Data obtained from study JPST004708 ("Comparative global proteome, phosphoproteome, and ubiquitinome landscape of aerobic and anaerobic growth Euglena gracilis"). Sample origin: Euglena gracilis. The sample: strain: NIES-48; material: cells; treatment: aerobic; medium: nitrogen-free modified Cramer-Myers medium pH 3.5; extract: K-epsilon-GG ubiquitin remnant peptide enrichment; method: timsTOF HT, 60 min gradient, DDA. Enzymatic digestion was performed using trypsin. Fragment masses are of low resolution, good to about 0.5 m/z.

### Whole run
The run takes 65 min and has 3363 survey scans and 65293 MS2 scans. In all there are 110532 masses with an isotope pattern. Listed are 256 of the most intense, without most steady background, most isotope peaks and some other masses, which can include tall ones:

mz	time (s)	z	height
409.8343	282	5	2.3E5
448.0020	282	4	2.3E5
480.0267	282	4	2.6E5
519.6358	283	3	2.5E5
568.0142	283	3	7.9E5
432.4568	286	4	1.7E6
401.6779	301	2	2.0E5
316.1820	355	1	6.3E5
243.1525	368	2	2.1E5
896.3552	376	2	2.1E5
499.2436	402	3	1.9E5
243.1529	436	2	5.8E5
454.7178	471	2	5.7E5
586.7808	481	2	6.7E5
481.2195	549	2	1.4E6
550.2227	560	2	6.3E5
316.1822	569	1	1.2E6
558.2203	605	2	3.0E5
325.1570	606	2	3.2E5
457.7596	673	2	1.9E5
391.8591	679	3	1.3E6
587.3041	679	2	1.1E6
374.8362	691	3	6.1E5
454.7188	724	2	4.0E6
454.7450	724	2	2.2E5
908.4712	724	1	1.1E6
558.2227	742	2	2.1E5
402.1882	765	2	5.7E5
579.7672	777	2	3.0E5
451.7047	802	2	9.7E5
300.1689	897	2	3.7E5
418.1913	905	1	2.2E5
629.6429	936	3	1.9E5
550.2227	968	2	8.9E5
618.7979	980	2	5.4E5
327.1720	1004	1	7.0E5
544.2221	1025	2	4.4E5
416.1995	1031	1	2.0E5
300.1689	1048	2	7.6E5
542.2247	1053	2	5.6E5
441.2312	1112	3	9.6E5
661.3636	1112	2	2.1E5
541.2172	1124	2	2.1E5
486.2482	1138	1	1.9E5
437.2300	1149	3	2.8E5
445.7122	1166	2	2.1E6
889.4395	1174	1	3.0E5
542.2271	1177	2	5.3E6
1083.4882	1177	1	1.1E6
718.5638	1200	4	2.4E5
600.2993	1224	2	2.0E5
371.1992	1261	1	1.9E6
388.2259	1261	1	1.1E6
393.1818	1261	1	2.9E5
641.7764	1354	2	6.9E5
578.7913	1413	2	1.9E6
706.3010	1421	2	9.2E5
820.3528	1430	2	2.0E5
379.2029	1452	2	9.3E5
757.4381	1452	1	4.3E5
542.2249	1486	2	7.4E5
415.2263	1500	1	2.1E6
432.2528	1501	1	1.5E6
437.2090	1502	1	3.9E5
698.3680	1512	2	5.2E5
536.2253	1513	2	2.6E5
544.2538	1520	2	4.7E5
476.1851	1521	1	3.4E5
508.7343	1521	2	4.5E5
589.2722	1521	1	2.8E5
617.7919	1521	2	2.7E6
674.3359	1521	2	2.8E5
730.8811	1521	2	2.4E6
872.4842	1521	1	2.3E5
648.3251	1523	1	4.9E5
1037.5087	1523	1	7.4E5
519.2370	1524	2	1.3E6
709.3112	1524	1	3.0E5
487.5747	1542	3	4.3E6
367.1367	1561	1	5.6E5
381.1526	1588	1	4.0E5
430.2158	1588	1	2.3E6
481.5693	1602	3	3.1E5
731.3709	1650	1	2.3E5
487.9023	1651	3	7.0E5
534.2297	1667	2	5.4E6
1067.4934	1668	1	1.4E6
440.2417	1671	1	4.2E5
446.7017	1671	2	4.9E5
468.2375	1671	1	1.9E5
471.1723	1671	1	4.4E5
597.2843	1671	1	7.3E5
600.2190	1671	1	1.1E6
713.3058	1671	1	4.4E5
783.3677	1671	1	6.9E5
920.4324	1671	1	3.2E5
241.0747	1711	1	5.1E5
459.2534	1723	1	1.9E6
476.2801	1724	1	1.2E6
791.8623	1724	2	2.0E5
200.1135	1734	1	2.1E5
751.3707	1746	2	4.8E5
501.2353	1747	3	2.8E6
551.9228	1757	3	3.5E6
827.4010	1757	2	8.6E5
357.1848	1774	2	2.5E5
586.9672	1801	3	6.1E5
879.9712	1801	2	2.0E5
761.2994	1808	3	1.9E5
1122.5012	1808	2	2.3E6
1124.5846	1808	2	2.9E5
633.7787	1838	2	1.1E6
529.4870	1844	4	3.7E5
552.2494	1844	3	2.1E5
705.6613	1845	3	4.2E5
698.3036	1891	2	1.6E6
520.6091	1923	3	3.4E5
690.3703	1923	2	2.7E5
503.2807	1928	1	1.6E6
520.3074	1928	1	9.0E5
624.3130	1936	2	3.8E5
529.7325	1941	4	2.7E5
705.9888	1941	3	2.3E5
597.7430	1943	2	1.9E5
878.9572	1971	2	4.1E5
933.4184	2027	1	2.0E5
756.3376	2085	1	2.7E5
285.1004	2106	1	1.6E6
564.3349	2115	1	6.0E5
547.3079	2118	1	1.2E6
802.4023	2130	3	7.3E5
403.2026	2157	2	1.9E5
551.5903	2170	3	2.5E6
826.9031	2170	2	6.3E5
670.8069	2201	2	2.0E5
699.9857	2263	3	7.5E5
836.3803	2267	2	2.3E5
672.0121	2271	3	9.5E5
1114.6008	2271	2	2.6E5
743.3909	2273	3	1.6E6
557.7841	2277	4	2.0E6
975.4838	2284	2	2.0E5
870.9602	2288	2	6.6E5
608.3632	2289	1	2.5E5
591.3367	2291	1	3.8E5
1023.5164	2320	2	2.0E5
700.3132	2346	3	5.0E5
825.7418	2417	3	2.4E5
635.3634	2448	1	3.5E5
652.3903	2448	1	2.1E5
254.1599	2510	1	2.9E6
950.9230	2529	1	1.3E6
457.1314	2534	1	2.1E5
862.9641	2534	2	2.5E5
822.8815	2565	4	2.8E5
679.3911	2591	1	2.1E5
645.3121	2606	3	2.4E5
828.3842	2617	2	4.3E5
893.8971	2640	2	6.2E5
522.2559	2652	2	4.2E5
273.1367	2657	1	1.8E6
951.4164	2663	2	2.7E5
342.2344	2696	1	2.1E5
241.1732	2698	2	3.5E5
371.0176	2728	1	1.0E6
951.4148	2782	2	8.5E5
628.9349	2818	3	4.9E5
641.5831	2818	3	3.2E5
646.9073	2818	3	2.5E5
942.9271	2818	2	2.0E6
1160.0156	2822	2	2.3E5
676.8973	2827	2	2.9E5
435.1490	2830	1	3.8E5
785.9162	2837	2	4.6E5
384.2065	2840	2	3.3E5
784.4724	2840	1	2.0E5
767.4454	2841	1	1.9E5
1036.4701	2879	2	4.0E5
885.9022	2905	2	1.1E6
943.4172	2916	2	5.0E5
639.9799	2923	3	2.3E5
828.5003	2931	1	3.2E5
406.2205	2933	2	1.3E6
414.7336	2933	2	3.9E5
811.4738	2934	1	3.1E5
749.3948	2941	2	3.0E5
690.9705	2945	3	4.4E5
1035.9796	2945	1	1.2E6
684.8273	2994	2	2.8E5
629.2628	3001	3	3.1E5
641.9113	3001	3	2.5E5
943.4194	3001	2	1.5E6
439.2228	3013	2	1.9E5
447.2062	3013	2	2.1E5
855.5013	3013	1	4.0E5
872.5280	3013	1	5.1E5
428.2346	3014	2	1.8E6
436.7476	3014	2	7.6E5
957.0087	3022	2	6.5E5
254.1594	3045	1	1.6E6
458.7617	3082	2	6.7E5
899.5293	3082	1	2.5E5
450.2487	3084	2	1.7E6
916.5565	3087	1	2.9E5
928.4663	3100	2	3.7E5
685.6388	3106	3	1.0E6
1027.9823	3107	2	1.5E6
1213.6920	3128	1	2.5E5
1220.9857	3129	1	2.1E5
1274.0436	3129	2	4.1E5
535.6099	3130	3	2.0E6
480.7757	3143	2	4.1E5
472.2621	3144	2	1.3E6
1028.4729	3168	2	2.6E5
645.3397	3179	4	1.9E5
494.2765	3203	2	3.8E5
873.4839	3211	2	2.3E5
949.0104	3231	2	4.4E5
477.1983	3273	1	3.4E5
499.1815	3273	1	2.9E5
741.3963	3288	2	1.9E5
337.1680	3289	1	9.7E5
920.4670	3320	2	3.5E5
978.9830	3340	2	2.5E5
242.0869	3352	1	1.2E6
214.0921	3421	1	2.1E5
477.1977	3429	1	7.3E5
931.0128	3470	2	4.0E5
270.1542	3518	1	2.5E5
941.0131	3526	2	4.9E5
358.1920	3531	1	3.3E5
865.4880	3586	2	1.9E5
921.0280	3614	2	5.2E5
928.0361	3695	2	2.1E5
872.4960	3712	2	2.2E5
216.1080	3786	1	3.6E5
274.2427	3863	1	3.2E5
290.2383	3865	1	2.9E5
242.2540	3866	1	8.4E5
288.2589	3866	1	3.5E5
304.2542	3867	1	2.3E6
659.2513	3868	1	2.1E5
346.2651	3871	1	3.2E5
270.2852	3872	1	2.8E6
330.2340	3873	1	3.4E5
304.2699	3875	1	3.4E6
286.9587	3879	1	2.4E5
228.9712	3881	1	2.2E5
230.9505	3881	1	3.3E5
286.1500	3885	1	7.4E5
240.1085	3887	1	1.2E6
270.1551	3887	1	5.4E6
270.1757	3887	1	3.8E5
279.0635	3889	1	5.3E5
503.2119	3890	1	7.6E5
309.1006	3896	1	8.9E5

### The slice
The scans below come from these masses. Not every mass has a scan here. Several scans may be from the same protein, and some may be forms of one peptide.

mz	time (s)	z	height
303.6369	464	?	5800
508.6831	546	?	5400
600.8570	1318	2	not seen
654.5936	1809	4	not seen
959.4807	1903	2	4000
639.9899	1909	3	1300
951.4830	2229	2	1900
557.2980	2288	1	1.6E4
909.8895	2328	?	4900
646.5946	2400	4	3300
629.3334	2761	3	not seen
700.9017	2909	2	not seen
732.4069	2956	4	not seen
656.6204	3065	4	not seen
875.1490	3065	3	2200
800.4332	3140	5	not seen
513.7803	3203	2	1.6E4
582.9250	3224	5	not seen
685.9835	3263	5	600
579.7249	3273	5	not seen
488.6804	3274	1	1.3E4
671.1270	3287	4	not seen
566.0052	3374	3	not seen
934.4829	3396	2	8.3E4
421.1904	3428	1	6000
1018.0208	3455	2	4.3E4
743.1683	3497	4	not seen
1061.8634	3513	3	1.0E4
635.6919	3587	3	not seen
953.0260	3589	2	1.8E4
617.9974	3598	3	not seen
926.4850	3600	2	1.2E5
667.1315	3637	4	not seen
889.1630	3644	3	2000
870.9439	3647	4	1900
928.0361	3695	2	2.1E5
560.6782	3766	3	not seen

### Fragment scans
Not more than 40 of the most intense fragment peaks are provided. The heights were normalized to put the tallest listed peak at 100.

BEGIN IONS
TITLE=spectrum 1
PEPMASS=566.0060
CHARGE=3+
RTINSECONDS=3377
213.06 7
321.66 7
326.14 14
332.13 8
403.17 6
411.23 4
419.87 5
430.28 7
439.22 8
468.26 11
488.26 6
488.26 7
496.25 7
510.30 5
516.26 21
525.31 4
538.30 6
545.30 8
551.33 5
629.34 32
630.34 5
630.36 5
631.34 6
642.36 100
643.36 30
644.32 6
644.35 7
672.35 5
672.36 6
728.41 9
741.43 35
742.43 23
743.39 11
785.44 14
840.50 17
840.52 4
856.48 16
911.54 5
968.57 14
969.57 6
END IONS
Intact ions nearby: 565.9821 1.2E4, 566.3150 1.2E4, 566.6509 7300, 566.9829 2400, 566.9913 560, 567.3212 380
Call: LAM(ox)LAIVGAVVPDILGK 99%
Peak annotations: y6 = 642.36 | y7 = 741.43 | b6 = 629.34 | y6 M+1 = 643.36 | b5 = 516.26 | y8 = 840.50 | b9 = 856.48 | y10 = 968.57 | b8 = 785.44 | b7 = 728.41 | y5 = 545.30 | b3 = 332.13 | a5 = 488.26 | y4 = 430.28 | y6++ = 321.66 | y10 M+1 = 969.57 | b9-H2O++ = 419.87 | b6 M+1 = 630.34 | y9 = 911.54 | y11-H2O++ = 525.31

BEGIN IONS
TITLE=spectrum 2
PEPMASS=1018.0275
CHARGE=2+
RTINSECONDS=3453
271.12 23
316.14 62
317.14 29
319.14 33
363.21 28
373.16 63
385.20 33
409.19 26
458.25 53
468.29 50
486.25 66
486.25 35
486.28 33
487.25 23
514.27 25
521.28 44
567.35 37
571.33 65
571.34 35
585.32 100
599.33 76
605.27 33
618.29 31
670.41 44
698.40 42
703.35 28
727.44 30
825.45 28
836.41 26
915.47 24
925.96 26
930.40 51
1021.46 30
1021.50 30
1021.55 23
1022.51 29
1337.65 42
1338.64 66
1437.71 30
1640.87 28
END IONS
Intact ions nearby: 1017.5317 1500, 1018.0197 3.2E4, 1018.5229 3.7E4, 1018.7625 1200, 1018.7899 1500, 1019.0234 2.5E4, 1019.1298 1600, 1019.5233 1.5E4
Call: LAMLGIVGC(cam)VGQEWLFNK 99%
Peak annotations: b6 = 599.33 | b5 = 486.25 | a6 = 571.33 | b3 = 316.14 | a5 = 458.25 | b5-H2O = 468.29 | y4 = 521.28 | a7 = 670.41 | y11 = 1337.65 | b7 = 698.40 | y8 = 1021.50 | a8 = 727.44 | y16++ = 925.96 | y6 = 836.41 | b9 = 915.47

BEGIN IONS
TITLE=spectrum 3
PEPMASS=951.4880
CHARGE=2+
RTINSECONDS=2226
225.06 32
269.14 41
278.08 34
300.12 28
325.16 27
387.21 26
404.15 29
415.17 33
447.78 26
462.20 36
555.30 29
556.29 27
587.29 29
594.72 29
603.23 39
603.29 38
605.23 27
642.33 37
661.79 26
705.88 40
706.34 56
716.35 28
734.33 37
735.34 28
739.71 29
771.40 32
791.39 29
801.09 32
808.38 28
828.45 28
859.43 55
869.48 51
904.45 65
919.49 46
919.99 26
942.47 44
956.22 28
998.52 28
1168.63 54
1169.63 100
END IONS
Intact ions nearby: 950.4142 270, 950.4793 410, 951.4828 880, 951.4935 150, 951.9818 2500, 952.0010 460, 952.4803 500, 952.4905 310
Call: LAM(ox)SAMLGLEVQSHITGK 45%; alternatively LAMSAM(ox)LGLEVQSHITGK 45%
These differ only in where the modification sits.
Peak annotations under the best match: b9 = 904.45 | a7 = 706.34 | y16++ = 859.43 | y11 = 1168.63 | y8 = 869.48 | precursor-H2O++ = 942.47 | b6-H2O = 603.23 | b7 = 734.33 | y6 = 642.33 | a5 = 462.20 | y5 = 555.30 | b8 = 791.39 | b7-H2O = 716.35 | y9 = 998.52

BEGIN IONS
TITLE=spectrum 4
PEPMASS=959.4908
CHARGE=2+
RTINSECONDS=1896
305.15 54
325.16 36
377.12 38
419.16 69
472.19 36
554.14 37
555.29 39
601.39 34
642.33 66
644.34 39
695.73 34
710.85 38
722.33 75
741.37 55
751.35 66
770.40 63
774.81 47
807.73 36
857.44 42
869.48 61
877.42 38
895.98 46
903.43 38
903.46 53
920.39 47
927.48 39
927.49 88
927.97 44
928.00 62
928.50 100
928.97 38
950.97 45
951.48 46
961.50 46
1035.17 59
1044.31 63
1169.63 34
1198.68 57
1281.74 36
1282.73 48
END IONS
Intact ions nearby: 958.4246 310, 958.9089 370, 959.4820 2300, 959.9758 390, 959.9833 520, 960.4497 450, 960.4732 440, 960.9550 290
Call: LAM(ox)SAM(ox)LGLEVQSHITGK 99%
Peak annotations: a7 = 722.33 | b4 = 419.16 | y6 = 642.33 | y7 = 770.40 | y8 = 869.48 | y3 = 305.15 | b9 = 920.39 | y5 = 555.29 | b5-H2O = 472.19 | y12 = 1281.74

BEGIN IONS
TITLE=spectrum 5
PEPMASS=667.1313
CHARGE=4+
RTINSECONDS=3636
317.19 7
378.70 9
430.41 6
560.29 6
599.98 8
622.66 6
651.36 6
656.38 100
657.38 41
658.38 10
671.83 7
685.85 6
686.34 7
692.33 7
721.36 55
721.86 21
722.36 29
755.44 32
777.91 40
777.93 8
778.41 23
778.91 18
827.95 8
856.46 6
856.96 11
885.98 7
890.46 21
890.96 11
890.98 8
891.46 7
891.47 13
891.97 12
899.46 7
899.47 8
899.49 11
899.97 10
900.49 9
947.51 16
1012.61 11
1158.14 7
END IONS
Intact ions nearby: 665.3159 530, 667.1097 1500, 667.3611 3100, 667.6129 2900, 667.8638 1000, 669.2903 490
Call: VSEVFHARLSMLAIVGSIVPELLGK 90%
Peak annotations: y6 = 656.38 | b13++ = 721.36 | y6 M+1 = 657.38 | b14++ = 777.91 | y7 = 755.44 | b17-H2O++ = 890.46 | b18-NH3++ or b18-H2O++ = 947.51 | b17++ = 899.49 | y10 = 1012.61 | y7++ = 378.70 | b15++ = 827.95 | y3 = 317.19 | b12++ = 685.85 | y4 = 430.41

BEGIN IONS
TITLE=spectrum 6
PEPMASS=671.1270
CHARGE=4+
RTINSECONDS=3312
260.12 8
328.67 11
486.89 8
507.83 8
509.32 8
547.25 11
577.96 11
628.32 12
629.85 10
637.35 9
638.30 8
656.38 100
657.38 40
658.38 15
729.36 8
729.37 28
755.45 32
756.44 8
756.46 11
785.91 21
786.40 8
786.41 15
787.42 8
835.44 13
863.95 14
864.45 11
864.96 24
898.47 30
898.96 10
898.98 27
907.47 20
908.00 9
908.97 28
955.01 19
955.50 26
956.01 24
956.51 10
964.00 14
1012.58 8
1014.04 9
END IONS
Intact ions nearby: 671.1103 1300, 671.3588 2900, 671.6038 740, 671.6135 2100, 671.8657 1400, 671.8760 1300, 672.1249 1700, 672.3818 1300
Compared with scan 5, the neutral mass is about 15.98 Da heavier. Recurring here: that scan's y6, y7 and y10. Shifted by that mass, divided by the ion's charge: scan 5's b13++ to 729.37, b14++ to 785.91, b17++ to 907.47.
Call: VSEVFHARLSM(ox)LAIVGSIVPELLGK 90%
Peak annotations: y6 = 656.38 | y6 M+1 = 657.38 | y7 = 755.45 | b17-H2O++ or a8 = 898.47 | b13++ = 729.37 | y9 = 955.50 | b14++ = 785.91 | b17++ = 907.47 | b18-H2O++ = 955.01 | b18++ = 964.00 | b16++ = 863.95 | b15++ = 835.44 | y6++ = 328.67 | b19++ = 1014.04 | b13+++ = 486.89 | y7 M+1 = 756.44 | y10 = 1012.58

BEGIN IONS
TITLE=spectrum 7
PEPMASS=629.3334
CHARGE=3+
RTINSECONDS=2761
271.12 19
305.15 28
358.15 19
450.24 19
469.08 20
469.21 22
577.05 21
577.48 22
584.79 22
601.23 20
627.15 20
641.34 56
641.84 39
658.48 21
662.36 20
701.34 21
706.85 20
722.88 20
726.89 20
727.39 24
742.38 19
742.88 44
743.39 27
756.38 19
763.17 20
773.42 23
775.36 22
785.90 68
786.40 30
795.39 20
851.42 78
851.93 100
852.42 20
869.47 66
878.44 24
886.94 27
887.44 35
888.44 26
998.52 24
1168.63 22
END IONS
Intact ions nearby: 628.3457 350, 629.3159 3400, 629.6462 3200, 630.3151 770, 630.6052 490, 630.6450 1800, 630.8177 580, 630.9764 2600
Call: LAMSAMLGLEVQSHITGK 99%
Peak annotations: y16++ = 851.93 | y15++ = 785.90 | y8 = 869.47 | y12++ = 641.34 | y14++ = 742.88 | y17++ = 887.44 | y3 = 305.15 | y9 = 998.52 | y11 = 1168.63 | y11++ = 584.79 | b8 = 775.36 | y13++ = 706.85

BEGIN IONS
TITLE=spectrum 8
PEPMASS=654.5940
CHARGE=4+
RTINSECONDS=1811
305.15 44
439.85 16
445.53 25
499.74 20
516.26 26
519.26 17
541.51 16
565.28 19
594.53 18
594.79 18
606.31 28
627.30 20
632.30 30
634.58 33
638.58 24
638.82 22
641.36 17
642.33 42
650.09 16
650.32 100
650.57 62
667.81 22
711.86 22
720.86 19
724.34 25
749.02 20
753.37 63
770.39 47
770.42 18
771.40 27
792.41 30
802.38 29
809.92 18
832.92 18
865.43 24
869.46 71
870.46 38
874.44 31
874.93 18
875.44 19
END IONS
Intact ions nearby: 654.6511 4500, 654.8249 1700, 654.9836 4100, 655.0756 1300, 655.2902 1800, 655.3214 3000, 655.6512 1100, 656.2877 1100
Relative to scan 4, the neutral mass is about 697.38 Da heavier. Recurring here: scan 4's y3, y6, y7 and y8.
Call: EIKNGRLAM(ox)SAM(ox)LGLEVQSHITGK 90%
Peak annotations: precursor-H2O++++ = 650.32 | y8 = 869.46 | b14++ or y7-NH3 = 753.37 | y7 = 770.39 | y3 = 305.15 | y6 = 642.33 | y8 M+1 = 870.46 | b16++ = 874.44 | b13++ = 724.34 | b12++ = 667.81 | y9++ = 499.74 | b11++ = 594.53 | b15++ = 809.92 | y12++ = 641.36

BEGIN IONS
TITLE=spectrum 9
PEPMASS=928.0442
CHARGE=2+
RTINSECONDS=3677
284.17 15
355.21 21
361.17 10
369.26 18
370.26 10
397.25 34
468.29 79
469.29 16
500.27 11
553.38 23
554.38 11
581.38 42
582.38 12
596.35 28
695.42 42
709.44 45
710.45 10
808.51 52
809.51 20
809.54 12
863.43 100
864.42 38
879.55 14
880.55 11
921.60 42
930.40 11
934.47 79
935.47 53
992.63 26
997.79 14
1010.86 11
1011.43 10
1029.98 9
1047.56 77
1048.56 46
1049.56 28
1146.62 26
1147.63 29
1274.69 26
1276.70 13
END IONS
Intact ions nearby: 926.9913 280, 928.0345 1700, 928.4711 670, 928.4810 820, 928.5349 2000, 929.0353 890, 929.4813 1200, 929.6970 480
Call: LGLIALQVIAPLEYWR 99%
Peak annotations: y6 = 863.43 | y7 = 934.47 | b5 = 468.29 | y8 = 1047.56 | y7 M+1 = 935.47 | b8 = 808.51 | y8 M+1 = 1048.56 | b7 = 709.44 | b6 = 581.38 | b9 = 921.60 | y6 M+1 = 864.42 | b4 = 397.25 | y9 = 1146.62 | b10 = 992.63 | y10 = 1274.69 | a6 = 553.38 | b8 M+1 = 809.51 | a4 = 369.26 | b5 M+1 = 469.29 | b3 = 284.17 | b6 M+1 = 582.38 | b7 M+1 = 710.45 | y2 = 361.17

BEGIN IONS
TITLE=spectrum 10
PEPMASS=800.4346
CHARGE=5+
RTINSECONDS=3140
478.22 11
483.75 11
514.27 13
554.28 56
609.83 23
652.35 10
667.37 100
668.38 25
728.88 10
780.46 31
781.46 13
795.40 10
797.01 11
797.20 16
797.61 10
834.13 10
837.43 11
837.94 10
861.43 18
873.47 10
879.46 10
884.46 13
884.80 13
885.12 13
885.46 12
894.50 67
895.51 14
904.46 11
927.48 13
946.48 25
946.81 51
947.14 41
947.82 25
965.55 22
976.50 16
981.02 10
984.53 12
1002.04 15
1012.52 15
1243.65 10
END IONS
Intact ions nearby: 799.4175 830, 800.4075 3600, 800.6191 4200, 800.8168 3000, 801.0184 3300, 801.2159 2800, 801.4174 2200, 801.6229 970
Call: AAEIKNGRLAMIGMFGLEVQNHVTAQGPVANLIEHLR 90%
Peak annotations: y5 = 667.37 | y7 = 894.50 | y4 = 554.28 | b27+++ = 946.81 | y6 = 780.46 | y5 M+1 = 668.38 | y11++ = 609.83 | y8 = 965.55 | b24+++ = 861.43 | y7 M+1 = 895.51 | y6 M+1 = 781.46 | precursor-H2O^5 = 797.01 | b14++ = 728.88

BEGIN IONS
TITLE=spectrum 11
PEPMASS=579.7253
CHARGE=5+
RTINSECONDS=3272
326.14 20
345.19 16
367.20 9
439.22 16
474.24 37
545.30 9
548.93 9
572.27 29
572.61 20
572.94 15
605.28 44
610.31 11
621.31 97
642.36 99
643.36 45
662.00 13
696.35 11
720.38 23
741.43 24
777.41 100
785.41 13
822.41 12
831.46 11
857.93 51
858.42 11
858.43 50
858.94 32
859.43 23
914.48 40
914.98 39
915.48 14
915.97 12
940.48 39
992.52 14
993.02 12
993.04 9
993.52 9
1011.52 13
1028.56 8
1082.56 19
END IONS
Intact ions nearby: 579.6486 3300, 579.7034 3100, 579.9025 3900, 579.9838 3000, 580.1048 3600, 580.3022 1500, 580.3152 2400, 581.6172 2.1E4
Compared with scan 1, this peptide measures about 1198.59 Da heavier. The peaks in common include that scan's y5, y6 and y7.
Call: MRVSEVYHGRLAMLAIVGAVVPDILGK 90%
Peak annotations: y6 = 642.36 | b15++ = 857.93 | y6 M+1 = 643.36 | b16++ = 914.48 | b4 = 474.24 | y7 = 741.43 | b15+++ = 572.61 | b18++ = 992.52 | b14++ or y8-H2O = 822.41 | b16+++ = 610.31 | b14+++ = 548.93 | y5 = 545.30

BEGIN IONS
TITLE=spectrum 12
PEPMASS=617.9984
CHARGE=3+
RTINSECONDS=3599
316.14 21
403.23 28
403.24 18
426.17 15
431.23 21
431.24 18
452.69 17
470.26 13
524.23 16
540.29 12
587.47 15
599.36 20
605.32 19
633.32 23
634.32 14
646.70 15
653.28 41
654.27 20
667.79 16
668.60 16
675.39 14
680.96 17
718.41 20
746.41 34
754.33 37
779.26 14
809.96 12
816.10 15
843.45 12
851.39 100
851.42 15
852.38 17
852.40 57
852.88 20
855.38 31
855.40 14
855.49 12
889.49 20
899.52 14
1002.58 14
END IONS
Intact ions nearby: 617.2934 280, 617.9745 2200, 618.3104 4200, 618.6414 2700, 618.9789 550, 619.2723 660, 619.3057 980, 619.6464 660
Call: LGFILMAIAAPTEYWR 90%
Peak annotations: y6 = 851.39 | y4 = 653.28 | y5 = 754.33 | b7 or b14++ = 746.41 | a4 = 403.23 | b4 = 431.23 | a7 = 718.41 | y4 M+1 = 654.27 | y3 = 524.23 | y6++ = 426.17 | b6 = 675.39

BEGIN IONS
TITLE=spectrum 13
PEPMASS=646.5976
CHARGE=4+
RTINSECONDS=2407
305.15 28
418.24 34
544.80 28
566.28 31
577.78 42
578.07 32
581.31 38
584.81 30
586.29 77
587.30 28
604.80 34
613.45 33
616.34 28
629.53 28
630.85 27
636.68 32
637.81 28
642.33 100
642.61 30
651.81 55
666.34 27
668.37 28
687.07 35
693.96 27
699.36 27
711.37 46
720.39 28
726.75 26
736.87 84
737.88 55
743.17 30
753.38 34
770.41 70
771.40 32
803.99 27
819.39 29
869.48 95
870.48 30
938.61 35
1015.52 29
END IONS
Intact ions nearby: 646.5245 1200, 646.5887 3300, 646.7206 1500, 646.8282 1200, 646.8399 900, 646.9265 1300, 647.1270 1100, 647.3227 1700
Against scan 8, this peptide measures about 31.99 Da lighter. The peaks in common include scan 8's y3, y6, y7 and y8. Shifted by that mass, divided by the ion's charge: that scan's b12++ to 651.81.
Call: EIKNGRLAMSAMLGLEVQSHITGK 90%
Peak annotations: y6 = 642.33 | y8 = 869.48 | b14++ = 736.87 | b11++ = 586.29 | y7 = 770.41 | b12++ = 651.81 | y4 = 418.24 | y7 M+1 = 771.40 | y11++ = 584.81 | y8 M+1 = 870.48 | b19++ = 1015.52 | y3 = 305.15 | y18+++ = 629.53 | b13-H2O++ = 699.36

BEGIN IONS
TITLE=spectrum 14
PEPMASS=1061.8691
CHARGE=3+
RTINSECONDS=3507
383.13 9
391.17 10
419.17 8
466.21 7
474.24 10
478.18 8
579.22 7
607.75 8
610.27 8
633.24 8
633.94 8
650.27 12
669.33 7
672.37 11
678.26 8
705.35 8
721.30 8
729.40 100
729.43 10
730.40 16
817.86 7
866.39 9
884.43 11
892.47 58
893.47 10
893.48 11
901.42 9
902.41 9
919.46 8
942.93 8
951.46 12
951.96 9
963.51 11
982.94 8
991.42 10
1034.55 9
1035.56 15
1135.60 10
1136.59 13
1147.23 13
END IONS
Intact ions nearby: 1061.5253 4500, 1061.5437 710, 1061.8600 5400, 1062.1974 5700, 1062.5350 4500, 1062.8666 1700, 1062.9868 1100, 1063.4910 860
Call: GAWYEAAQNAGIGVNEVAVFTAAYGVVEVAR as its M+1 isotope 50%; alternatively GAWYEAAQNAGIGVN(deam)EVAVFTAAYGVVEVAR 20%; alternatively GAWYEAAQ(deam)NAGIGVNEVAVFTAAYGVVEVAR 10%; alternatively GAWYEAAQN(deam)AGIGVNEVAVFTAAYGVVEVAR 5%
Peak annotations under the best match: y7 = 729.40 | y8 = 892.47 | a6 = 650.27 | b19++ = 951.46 | y9 = 963.51 | y6 = 672.37 | y4 = 474.24 | b9 = 991.42 | y8 M+1 = 893.47 | y11 = 1135.60 | b18++ = 901.42 | y10 = 1034.55 | b17++ = 866.39 | b4 = 478.18 | b6 = 678.26 | a7 = 721.30 | a5 = 579.22

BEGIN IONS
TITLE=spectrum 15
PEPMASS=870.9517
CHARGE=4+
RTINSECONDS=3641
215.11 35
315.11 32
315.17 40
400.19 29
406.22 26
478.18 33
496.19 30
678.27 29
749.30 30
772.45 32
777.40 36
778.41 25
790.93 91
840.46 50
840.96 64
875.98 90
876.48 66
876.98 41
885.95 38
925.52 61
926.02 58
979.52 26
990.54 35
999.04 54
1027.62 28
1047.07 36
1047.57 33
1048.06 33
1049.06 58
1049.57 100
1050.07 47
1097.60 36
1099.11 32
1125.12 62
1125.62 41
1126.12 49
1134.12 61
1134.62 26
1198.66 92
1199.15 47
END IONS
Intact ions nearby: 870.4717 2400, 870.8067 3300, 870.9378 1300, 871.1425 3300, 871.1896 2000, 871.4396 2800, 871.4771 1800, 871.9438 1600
Call: GAWYEAAQNAGIGVNEVAVFTAAYGVVEVARGLK 90%
Peak annotations: y17++ = 875.98 | y22++ = 1125.12 | y18++ = 925.52 | b3 = 315.17 | y20++ = 1047.07 | y19++ = 990.54 | b4 = 478.18 | y7 = 772.45 | b7 = 749.30 | b6 = 678.27 | y10 = 1027.62

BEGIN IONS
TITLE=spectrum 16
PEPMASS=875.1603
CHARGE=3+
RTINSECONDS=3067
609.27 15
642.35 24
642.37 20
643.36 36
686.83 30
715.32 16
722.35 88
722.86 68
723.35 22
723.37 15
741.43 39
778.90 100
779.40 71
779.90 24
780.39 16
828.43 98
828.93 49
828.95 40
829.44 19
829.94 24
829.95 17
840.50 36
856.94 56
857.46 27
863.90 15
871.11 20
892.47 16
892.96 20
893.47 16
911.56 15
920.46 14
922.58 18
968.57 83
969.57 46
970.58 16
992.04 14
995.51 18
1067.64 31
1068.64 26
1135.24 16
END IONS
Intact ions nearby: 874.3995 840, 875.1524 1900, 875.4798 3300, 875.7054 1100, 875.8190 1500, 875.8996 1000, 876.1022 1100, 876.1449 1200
Compared with scan 1, the neutral mass is about 927.46 Da heavier. Recurring here: scan 1's y6, y7, y8, y9 and y10.
Call: VSEVYHGRLAM(ox)LAIVGAVVPDILGK 90%
Peak annotations: b14++ = 778.90 | b15++ = 828.43 | b13++ = 722.35 | y10 = 968.57 | b16++ = 856.94 | y10 M+1 = 969.57 | y7 = 741.43 | y8 = 840.50 | y11 = 1067.64 | b12++ = 686.83 | y11 M+1 = 1068.64 | y6 = 642.35 | b17++ = 892.96 | b6 = 715.32 | y9 = 911.56 | b19++ = 992.04

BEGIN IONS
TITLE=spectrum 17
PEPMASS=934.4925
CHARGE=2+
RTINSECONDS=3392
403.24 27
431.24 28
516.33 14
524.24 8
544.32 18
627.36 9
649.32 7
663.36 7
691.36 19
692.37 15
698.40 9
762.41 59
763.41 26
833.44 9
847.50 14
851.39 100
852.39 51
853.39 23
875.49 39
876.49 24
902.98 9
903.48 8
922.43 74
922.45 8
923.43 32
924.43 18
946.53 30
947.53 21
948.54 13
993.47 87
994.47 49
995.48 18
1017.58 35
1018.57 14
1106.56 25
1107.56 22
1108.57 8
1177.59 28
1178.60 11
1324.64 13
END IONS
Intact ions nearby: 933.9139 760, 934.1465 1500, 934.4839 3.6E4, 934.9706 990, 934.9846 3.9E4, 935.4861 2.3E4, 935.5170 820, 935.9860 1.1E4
Against scan 12, the neutral mass is about 16.00 Da heavier. Shared peaks include that scan's b4, y3 and y6. Moved by the same mass: that scan's b6 to 691.36.
Call: LGFILM(ox)AIAAPTEYWR 99%
Peak annotations: y6 = 851.39 | y8 = 993.47 | y7 = 922.43 | b7 = 762.41 | y6 M+1 = 852.39 | y8 M+1 = 994.47 | b8 = 875.49 | b10 = 1017.58 | b9 = 946.53 | y10 = 1177.59 | b4 = 431.24 | a4 = 403.24 | b7 M+1 = 763.41 | y9 = 1106.56 | b8 M+1 = 876.49 | y9 M+1 = 1107.56 | b9 M+1 = 947.53 | b6 = 691.36 | b5 = 544.32 | a5 = 516.33 | b10 M+1 = 1018.57 | a8 = 847.50 | y11 = 1324.64 | y10 M+1 = 1178.60 | y6-H2O = 833.44 | y3 = 524.24 | a6 = 663.36

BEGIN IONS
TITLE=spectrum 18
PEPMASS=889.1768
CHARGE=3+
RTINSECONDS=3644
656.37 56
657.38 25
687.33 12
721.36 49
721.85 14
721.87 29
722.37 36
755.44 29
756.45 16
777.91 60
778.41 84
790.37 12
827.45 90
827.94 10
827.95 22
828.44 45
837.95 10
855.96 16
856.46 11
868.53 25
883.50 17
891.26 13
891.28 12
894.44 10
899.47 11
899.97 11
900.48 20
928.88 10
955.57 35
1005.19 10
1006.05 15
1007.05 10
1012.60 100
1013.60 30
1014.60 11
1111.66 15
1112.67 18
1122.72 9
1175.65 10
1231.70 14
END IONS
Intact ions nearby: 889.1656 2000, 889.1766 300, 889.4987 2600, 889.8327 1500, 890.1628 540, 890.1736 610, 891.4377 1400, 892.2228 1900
The same neutral mass as scan 5, in a different charge state and at about the same time. Shared peaks include scan 5's b13++, b15++, b17++, y6, y7 and y10.
Call: VSEVFHARLSMLAIVGSIVPELLGK 90%
Peak annotations: y10 = 1012.60 | b14++ = 778.41 | y6 = 656.37 | b13++ = 721.36 | y9 = 955.57 | y10 M+1 = 1013.60 | y7 = 755.44 | y8 = 868.53 | y6 M+1 = 657.38 | b15++ = 827.95 | precursor-H2O+++ = 883.50 | y7 M+1 = 756.45 | b16++ = 855.96 | y11 = 1111.66 | b19++ = 1006.05 | b17++ = 899.47 | y22++ or b22++ = 1175.65

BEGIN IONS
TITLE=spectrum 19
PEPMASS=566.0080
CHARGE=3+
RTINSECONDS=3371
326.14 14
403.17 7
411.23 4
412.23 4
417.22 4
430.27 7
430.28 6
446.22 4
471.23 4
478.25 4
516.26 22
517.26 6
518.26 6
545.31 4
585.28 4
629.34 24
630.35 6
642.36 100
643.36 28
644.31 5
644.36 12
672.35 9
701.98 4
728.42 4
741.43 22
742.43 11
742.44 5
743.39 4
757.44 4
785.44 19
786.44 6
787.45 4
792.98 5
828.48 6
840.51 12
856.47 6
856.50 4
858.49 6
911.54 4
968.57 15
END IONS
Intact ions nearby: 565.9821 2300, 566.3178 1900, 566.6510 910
Same precursor as scan 1 and at about the same time. The peaks in common include that scan's b9, y4, y5, y6, y7, y8, y9 and y10.
Call: LAM(ox)LAIVGAVVPDILGK 99%
Peak annotations: y6 = 642.36 | y6 M+1 = 643.36 | b6 = 629.34 | y7 = 741.43 | b5 = 516.26 | b8 = 785.44 | y10 = 968.57 | y8 = 840.51 | y7 M+1 = 742.43 | y4 = 430.27 | b9 = 856.47 | b6 M+1 = 630.35 | b8 M+1 = 786.44 | b5 M+1 = 517.26 | b7 = 728.42 | a4 = 417.22 | y9 = 911.54 | y5 = 545.31 | b10++ = 478.25

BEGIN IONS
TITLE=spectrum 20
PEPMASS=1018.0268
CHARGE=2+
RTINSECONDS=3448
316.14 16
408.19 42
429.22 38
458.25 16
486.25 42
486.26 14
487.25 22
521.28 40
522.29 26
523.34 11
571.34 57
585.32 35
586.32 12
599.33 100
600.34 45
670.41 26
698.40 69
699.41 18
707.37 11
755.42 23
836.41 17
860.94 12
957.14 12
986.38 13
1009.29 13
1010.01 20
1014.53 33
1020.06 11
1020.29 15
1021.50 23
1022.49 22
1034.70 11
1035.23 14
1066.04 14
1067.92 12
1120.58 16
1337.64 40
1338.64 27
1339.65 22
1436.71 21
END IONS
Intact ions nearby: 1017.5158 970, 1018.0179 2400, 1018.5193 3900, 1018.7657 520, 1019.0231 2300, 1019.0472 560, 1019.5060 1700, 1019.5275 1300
The same precursor as scan 2 and at about the same time. Recurring here: that scan's b3, b5, b6, b7, y4, y6, y8 and y11.
Call: LAMLGIVGC(cam)VGQEWLFNK 99%
Peak annotations: b6 = 599.33 | b7 = 698.40 | a6 = 571.34 | b6 M+1 = 600.34 | y3 = 408.19 | b5 = 486.25 | y11 = 1337.64 | y4 = 521.28 | b4 = 429.22 | b10 = 1014.53 | y11 M+1 = 1338.64 | a7 = 670.41 | y8 = 1021.50 | b8 = 755.42 | y12 = 1436.71 | precursor-NH3++ = 1010.01 | b7 M+1 = 699.41 | y6 = 836.41 | b3 = 316.14 | y9 = 1120.58 | a5 = 458.25 | precursor-H2O++ = 1009.29 | y15++ = 860.94 | y5 = 707.37

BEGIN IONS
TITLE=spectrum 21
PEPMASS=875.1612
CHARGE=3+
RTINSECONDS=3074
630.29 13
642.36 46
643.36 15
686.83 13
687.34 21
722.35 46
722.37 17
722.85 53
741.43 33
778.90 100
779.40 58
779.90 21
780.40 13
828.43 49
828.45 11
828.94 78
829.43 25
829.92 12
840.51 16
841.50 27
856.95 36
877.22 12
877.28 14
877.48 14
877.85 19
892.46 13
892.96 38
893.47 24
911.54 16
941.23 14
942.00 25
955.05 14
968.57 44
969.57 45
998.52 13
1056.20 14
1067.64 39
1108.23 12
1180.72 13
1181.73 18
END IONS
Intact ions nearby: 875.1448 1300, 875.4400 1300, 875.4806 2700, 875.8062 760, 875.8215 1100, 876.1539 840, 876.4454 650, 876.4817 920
Same precursor as scan 16 and at about the same time. Shared peaks include scan 16's b16++, b17++, y6, y7, y8, y9, y10 and y11.
Call: VSEVYHGRLAM(ox)LAIVGAVVPDILGK 90%
Peak annotations: b14++ = 778.90 | b15++ = 828.94 | b13++ = 722.85 | y6 = 642.36 | y10 = 968.57 | y11 = 1067.64 | b17++ = 892.96 | b16++ = 856.95 | y7 = 741.43 | b18++ = 942.00 | y8 = 840.51 | y9 = 911.54 | y6 M+1 = 643.36 | y19++ = 955.05 | b12++ = 686.83 | y12 = 1180.72 | b11++ = 630.29

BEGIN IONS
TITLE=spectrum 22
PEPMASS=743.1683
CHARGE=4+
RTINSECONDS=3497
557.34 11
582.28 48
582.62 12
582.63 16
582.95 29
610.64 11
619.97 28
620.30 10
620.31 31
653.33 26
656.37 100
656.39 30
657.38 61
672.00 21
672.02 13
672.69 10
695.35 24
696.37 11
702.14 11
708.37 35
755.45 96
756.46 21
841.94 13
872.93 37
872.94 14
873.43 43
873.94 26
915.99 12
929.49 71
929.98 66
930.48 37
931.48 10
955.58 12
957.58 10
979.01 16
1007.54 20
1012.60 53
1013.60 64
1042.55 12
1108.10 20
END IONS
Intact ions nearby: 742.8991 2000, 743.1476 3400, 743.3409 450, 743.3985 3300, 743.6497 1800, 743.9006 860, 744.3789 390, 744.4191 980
Call: MRVSEVFHARLSM(ox)LAIVGSIVPELLGK as its M+1 isotope 45%; alternatively M(ox)RVSEVFHARLSMLAIVGSIVPELLGK as its M+1 isotope 45%
These differ only in where the modification sits.
Peak annotations under the best match: y6 = 656.37 | y7 = 755.45 | b16++ = 929.49 | y10 = 1012.60 | b15++ = 873.43 | b16+++ = 620.31 | b17+++ = 653.33 | y7 M+1 = 756.46 | b20++ = 1108.10 | b18++ = 1007.54 | b17++ = 979.01 | b15+++ = 582.63 | y9 = 955.58

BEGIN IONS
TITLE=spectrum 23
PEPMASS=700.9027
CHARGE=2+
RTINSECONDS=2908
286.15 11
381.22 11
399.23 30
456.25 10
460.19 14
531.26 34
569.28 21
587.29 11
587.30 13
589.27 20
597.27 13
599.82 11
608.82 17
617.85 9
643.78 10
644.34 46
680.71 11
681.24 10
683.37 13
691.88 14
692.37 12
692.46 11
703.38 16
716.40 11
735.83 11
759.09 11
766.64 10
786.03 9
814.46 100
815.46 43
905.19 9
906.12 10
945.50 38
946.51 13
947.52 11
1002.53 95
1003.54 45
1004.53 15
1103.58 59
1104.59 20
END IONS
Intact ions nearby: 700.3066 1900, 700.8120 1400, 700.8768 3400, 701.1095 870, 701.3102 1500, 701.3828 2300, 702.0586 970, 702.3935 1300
Call: LALTGMLGLEVQR 99%
Peak annotations: y7 = 814.46 | y9 = 1002.53 | y10 = 1103.58 | y5 = 644.34 | y9 M+1 = 1003.54 | y7 M+1 = 815.46 | y8 = 945.50 | y4 = 531.26 | b4 = 399.23 | b6-H2O = 569.28 | y10 M+1 = 1104.59 | y11++ = 608.82 | precursor-H2O++ = 691.88 | b6 = 587.30 | y8 M+1 = 946.51 | y6-H2O = 683.37 | y2-NH3 = 286.15 | b4-H2O = 381.22 | b5 = 456.25

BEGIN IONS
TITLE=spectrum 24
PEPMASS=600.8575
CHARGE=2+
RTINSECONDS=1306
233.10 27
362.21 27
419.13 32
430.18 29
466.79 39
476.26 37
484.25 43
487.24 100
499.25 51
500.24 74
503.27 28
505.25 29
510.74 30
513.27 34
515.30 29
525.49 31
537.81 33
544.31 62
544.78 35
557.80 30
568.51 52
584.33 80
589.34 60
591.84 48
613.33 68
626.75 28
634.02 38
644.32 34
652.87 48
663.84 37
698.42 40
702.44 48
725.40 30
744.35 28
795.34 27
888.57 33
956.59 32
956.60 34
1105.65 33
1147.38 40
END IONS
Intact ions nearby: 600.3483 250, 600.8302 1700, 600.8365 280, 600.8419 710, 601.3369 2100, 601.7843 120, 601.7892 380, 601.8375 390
Call: not identified

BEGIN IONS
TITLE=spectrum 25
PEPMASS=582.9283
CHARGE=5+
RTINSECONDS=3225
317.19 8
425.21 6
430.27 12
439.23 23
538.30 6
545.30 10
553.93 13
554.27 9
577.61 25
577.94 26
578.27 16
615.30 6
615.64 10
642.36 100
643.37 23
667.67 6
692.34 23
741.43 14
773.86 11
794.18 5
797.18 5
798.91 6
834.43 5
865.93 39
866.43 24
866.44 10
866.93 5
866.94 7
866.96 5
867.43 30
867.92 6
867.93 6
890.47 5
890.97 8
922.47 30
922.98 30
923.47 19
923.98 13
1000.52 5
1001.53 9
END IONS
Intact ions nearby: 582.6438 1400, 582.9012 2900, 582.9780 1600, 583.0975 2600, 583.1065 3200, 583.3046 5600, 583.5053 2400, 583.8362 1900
Relative to scan 11, the neutral mass is about 16.02 Da heavier. Recurring here: scan 11's y5, y6 and y7. Moved by the same mass, divided by the ion's charge: scan 11's b14+++ to 553.93, b15++ to 865.93, b15+++ to 577.94, b16++ to 922.98, b16+++ to 615.64.
Call: M(ox)RVSEVYHGRLAMLAIVGAVVPDILGK 55%; alternatively MRVSEVYHGRLAM(ox)LAIVGAVVPDILGK 35%
These differ only in where the modification sits.
Peak annotations under the best match: y6 = 642.36 | b15++ = 865.93 | b16++ = 922.98 | b15+++ = 577.94 | y6 M+1 = 643.37 | y7 = 741.43 | b14+++ = 553.93 | y4 = 430.27 | b13++ = 773.86 | b16+++ = 615.64 | y5 = 545.30 | y3 = 317.19 | b9++ = 538.30

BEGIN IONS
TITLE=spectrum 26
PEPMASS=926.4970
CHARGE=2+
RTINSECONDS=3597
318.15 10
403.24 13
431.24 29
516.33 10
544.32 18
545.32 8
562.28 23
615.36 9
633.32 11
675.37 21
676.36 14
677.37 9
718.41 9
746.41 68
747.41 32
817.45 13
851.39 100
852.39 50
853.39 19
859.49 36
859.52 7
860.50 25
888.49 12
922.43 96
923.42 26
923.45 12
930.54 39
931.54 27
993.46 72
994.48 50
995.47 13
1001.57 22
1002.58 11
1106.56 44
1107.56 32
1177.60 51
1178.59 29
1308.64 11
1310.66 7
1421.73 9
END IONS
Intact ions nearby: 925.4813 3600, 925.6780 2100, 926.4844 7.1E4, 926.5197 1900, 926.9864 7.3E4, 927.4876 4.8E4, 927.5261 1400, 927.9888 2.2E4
Same neutral mass as scan 12, at another charge and at about the same time. Shared peaks include that scan's b4, b6 and y6.
Call: LGFILMAIAAPTEYWR 99%
Peak annotations: y6 = 851.39 | y7 = 922.43 | y8 = 993.46 | b7 = 746.41 | y10 = 1177.60 | y6 M+1 = 852.39 | y8 M+1 = 994.48 | y9 = 1106.56 | b9 = 930.54 | b8 = 859.49 | y9 M+1 = 1107.56 | b7 M+1 = 747.41 | b4 = 431.24 | y10 M+1 = 1178.59 | b9 M+1 = 931.54 | y7 M+1 = 923.42 | b10 = 1001.57 | b6 = 675.37 | b5 = 544.32 | a4 = 403.24 | b10 M+1 = 1002.58 | y11 = 1308.64 | a5 = 516.33 | b3 = 318.15 | y12 = 1421.73 | a7 = 718.41 | b5 M+1 = 545.32 | b13-H2O = 1310.66

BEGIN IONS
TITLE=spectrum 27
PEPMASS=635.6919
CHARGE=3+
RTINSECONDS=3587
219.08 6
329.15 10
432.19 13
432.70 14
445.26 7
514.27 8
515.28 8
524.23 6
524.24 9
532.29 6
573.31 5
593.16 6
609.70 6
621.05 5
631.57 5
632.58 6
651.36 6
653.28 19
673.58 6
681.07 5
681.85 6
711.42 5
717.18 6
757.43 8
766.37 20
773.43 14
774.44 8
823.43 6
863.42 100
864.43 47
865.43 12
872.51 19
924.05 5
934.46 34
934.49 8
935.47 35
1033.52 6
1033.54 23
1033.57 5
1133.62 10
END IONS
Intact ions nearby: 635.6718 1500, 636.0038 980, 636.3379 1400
Call: FALISLQVVAPLEYWR 99%
Peak annotations: y6 = 863.42 | y6 M+1 = 864.43 | y7 = 934.46 | y8 = 1033.54 | y5 = 766.37 | y4 = 653.28 | b8 = 872.51 | b7 = 773.43 | y6++ = 432.70 | y3 = 524.24 | b5-H2O = 514.27 | b7 M+1 = 774.44 | b4 = 445.26 | b5 = 532.29 | b2 = 219.08

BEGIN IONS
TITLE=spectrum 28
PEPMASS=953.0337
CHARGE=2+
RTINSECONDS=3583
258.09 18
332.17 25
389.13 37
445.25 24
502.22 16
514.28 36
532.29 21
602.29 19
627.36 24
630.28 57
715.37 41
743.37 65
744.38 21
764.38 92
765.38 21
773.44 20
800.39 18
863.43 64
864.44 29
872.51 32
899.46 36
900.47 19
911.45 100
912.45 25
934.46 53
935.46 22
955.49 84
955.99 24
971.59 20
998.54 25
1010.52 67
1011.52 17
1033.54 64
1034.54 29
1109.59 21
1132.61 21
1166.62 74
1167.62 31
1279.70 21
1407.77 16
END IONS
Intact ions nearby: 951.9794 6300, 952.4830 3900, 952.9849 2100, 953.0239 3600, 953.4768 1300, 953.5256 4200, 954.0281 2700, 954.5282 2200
The same neutral mass as scan 27, in a different charge state and at about the same time. Shared peaks include scan 27's b4, b5, b7, b8, y6, y7 and y8.
Call: FALISLQVVAPLEYWR 90%
Peak annotations: y6 = 863.43 | y8 = 1033.54 | y7 = 934.46 | b5-H2O = 514.28 | b8 = 872.51 | y8 M+1 = 1034.54 | y6 M+1 = 864.44 | b3 = 332.17 | b6-H2O = 627.36 | b4 = 445.25 | y7 M+1 = 935.46 | b5 = 532.29 | y9 = 1132.61 | b7 = 773.44 | b9 = 971.59

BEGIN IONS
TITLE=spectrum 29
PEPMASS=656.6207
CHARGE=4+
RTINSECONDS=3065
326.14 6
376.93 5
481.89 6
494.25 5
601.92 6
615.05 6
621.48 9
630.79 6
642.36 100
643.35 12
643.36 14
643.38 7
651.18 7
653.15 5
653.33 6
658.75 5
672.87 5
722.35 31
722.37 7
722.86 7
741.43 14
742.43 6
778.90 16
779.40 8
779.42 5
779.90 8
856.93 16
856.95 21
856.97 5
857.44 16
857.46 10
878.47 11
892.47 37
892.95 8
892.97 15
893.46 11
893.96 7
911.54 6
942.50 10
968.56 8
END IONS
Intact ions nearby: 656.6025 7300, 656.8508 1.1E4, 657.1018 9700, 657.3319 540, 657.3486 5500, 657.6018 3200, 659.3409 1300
Same neutral mass as scan 16, in a different charge state and at about the same time. Shared peaks include that scan's b13++, b14++, b16++, b17++, y6, y7, y9 and y10.
Call: VSEVYHGRLAM(ox)LAIVGAVVPDILGK 90%
Peak annotations: y6 = 642.36 | b17++ = 892.47 | b13++ = 722.35 | b16++ = 856.95 | b14++ = 778.90 | y7 = 741.43 | y6 M+1 = 643.35 | b18++ = 942.50 | y10 = 968.56 | y7 M+1 = 742.43 | y9 = 911.54

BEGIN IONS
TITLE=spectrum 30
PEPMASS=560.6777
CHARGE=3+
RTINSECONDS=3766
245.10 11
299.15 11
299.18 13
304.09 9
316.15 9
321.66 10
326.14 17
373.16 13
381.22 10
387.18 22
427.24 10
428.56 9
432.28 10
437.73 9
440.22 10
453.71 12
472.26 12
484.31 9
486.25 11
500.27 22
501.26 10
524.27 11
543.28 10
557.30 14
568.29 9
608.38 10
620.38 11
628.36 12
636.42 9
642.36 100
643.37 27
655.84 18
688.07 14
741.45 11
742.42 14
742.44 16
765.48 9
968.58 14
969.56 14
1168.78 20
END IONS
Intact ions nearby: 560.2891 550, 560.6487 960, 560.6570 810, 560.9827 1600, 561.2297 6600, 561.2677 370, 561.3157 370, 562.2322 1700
Relative to scan 1, this peptide measures about 15.98 Da lighter. The peaks in common include that scan's y6, y6++, y7 and y10. Shifted by that mass: that scan's b3 to 316.15, b5 to 500.27.
Call: LAMLAIVGAVVPDILGK 90%
Peak annotations: y6 = 642.36 | y6 M+1 = 643.37 | b5 = 500.27 | y10 = 968.58 | a5 = 472.26 | y7 = 741.45 | y3-H2O or b3-NH3 = 299.15 | y6++ = 321.66 | b12++ = 568.29 | b3 = 316.15

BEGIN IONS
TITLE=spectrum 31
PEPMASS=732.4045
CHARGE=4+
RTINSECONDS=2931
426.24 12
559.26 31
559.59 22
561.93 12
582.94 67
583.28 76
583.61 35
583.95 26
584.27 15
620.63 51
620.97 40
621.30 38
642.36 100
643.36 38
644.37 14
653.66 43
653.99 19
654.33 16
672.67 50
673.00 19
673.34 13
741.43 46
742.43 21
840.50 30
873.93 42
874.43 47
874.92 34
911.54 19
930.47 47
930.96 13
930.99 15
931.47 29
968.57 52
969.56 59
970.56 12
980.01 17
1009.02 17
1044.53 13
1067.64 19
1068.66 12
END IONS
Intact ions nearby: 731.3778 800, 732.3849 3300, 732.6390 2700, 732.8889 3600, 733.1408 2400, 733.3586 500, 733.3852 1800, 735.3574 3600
Relative to scan 11, the neutral mass is about 32.00 Da heavier. Shared peaks include that scan's y6 and y7. Moved by the same mass, divided by the ion's charge: scan 11's b14+++ to 559.59, b15++ to 874.43, b15+++ to 583.28, b16++ to 930.47, b16+++ to 620.97.
Call: M(ox)RVSEVYHGRLAM(ox)LAIVGAVVPDILGK 90%
Peak annotations: y6 = 642.36 | b15+++ = 583.28 | y10 = 968.57 | b18+++ or b11++ = 672.67 | b16++ = 930.47 | b15++ = 874.43 | y7 = 741.43 | b16+++ = 620.97 | y6 M+1 = 643.36 | y8 = 840.50 | b14+++ = 559.59 | y7 M+1 = 742.43 | y11 = 1067.64 | b17+++ = 653.99 | y9 = 911.54 | b17++ = 980.01 | b18++ = 1009.02 | b19++ = 1044.53 | y11 M+1 = 1068.66

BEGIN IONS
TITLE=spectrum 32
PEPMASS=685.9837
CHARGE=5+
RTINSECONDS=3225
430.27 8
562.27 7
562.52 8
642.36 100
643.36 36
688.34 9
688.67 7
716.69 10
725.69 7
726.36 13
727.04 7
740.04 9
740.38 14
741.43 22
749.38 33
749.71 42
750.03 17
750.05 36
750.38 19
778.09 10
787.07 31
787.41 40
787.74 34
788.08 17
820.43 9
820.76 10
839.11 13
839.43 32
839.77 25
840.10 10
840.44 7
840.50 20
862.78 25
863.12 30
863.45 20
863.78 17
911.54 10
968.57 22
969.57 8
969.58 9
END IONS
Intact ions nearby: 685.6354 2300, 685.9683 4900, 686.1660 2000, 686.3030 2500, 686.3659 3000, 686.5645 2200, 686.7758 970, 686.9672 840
Compared with scan 11, the neutral mass is about 531.29 Da heavier. Recurring here: that scan's y6 and y7. Shifted by that mass, divided by the ion's charge: scan 11's b15+++ to 749.71 (b19+++ here), b16+++ to 787.41 (b20+++ here).
Call: VFERMRVSEVYHGRLAMLAIVGAVVPDILGK 90%
Peak annotations: y6 = 642.36 | b19+++ = 749.71 | b20+++ = 787.41 | y6 M+1 = 643.36 | b22+++ = 839.43 | b23+++ = 863.12 | y10 = 968.57 | y7 = 741.43 | y9 = 911.54 | b17+++ = 688.34 | b21+++ = 820.43 | y10 M+1 = 969.57 | y4 = 430.27

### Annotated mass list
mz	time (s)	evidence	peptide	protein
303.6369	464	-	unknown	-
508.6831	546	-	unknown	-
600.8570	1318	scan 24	unknown	-
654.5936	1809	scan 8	EIKNGRLAM(ox)SAM(ox)LGLEVQSHITGK	Lhca5
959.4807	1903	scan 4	LAM(ox)SAM(ox)LGLEVQSHITGK	Lhca5
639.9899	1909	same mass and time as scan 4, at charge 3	LAM(ox)SAM(ox)LGLEVQSHITGK	Lhca5
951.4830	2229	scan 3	LAM(ox)SAMLGLEVQSHITGK (site uncertain)	Lhca5
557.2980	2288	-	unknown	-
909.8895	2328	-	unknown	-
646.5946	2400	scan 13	EIKNGRLAMSAMLGLEVQSHITGK	Lhca5
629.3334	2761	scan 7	LAMSAMLGLEVQSHITGK	Lhca5
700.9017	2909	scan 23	LALTGMLGLEVQR	Lhca5
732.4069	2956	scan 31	M(ox)RVSEVYHGRLAM(ox)LAIVGAVVPDILGK	Lhca5
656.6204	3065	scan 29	VSEVYHGRLAM(ox)LAIVGAVVPDILGK	Lhca5
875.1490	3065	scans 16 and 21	VSEVYHGRLAM(ox)LAIVGAVVPDILGK	Lhca5
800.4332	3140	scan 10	AAEIKNGRLAMIGMFGLEVQNHVTAQGPVANLIEHLR	Lhca5
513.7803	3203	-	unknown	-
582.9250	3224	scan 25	M(ox)RVSEVYHGRLAMLAIVGAVVPDILGK (site uncertain)	Lhca5
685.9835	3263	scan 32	VFERMRVSEVYHGRLAMLAIVGAVVPDILGK	Lhca5
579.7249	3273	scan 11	MRVSEVYHGRLAMLAIVGAVVPDILGK	Lhca5
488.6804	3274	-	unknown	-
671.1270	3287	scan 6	VSEVFHARLSM(ox)LAIVGSIVPELLGK	Lhca5
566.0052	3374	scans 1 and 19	LAM(ox)LAIVGAVVPDILGK	Lhca5
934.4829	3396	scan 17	LGFILM(ox)AIAAPTEYWR	Lhca5
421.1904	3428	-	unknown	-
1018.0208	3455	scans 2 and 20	LAMLGIVGC(cam)VGQEWLFNK	Lhca5
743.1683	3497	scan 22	MRVSEVFHARLSM(ox)LAIVGSIVPELLGK as its M+1 isotope (site uncertain)	Lhca5
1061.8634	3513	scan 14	GAWYEAAQNAGIGVNEVAVFTAAYGVVEVAR as its M+1 isotope (modification uncertain)	Lhca5
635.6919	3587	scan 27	FALISLQVVAPLEYWR	Lhca5
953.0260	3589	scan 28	FALISLQVVAPLEYWR	Lhca5
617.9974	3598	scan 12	LGFILMAIAAPTEYWR	Lhca5
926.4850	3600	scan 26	LGFILMAIAAPTEYWR	Lhca5
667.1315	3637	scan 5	VSEVFHARLSMLAIVGSIVPELLGK	Lhca5
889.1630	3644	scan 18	VSEVFHARLSMLAIVGSIVPELLGK	Lhca5
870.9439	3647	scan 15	GAWYEAAQNAGIGVNEVAVFTAAYGVVEVARGLK	Lhca5
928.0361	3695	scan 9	LGLIALQVIAPLEYWR	Lhca5
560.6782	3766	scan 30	LAMLAIVGAVVPDILGK	Lhca5

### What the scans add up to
- Scans 1, 2, 3, 4, 5, 6, 7, 8, 9, 10, 11, 12, 13, 14, 15, 16, 17, 18, 19, 20, 21, 22, 23, 25, 26, 27, 28, 29, 30, 31 and 32: 16 peptides of Chloroplast light-harvesting complex I protein (Lhca5, A8HPC6, Euglena gracilis). These scans cover residues 56-73, 87-102, 136-159, 229-293, 325-337, 418-444, 459-474, 642-657 and 689-725 of its 926 residues.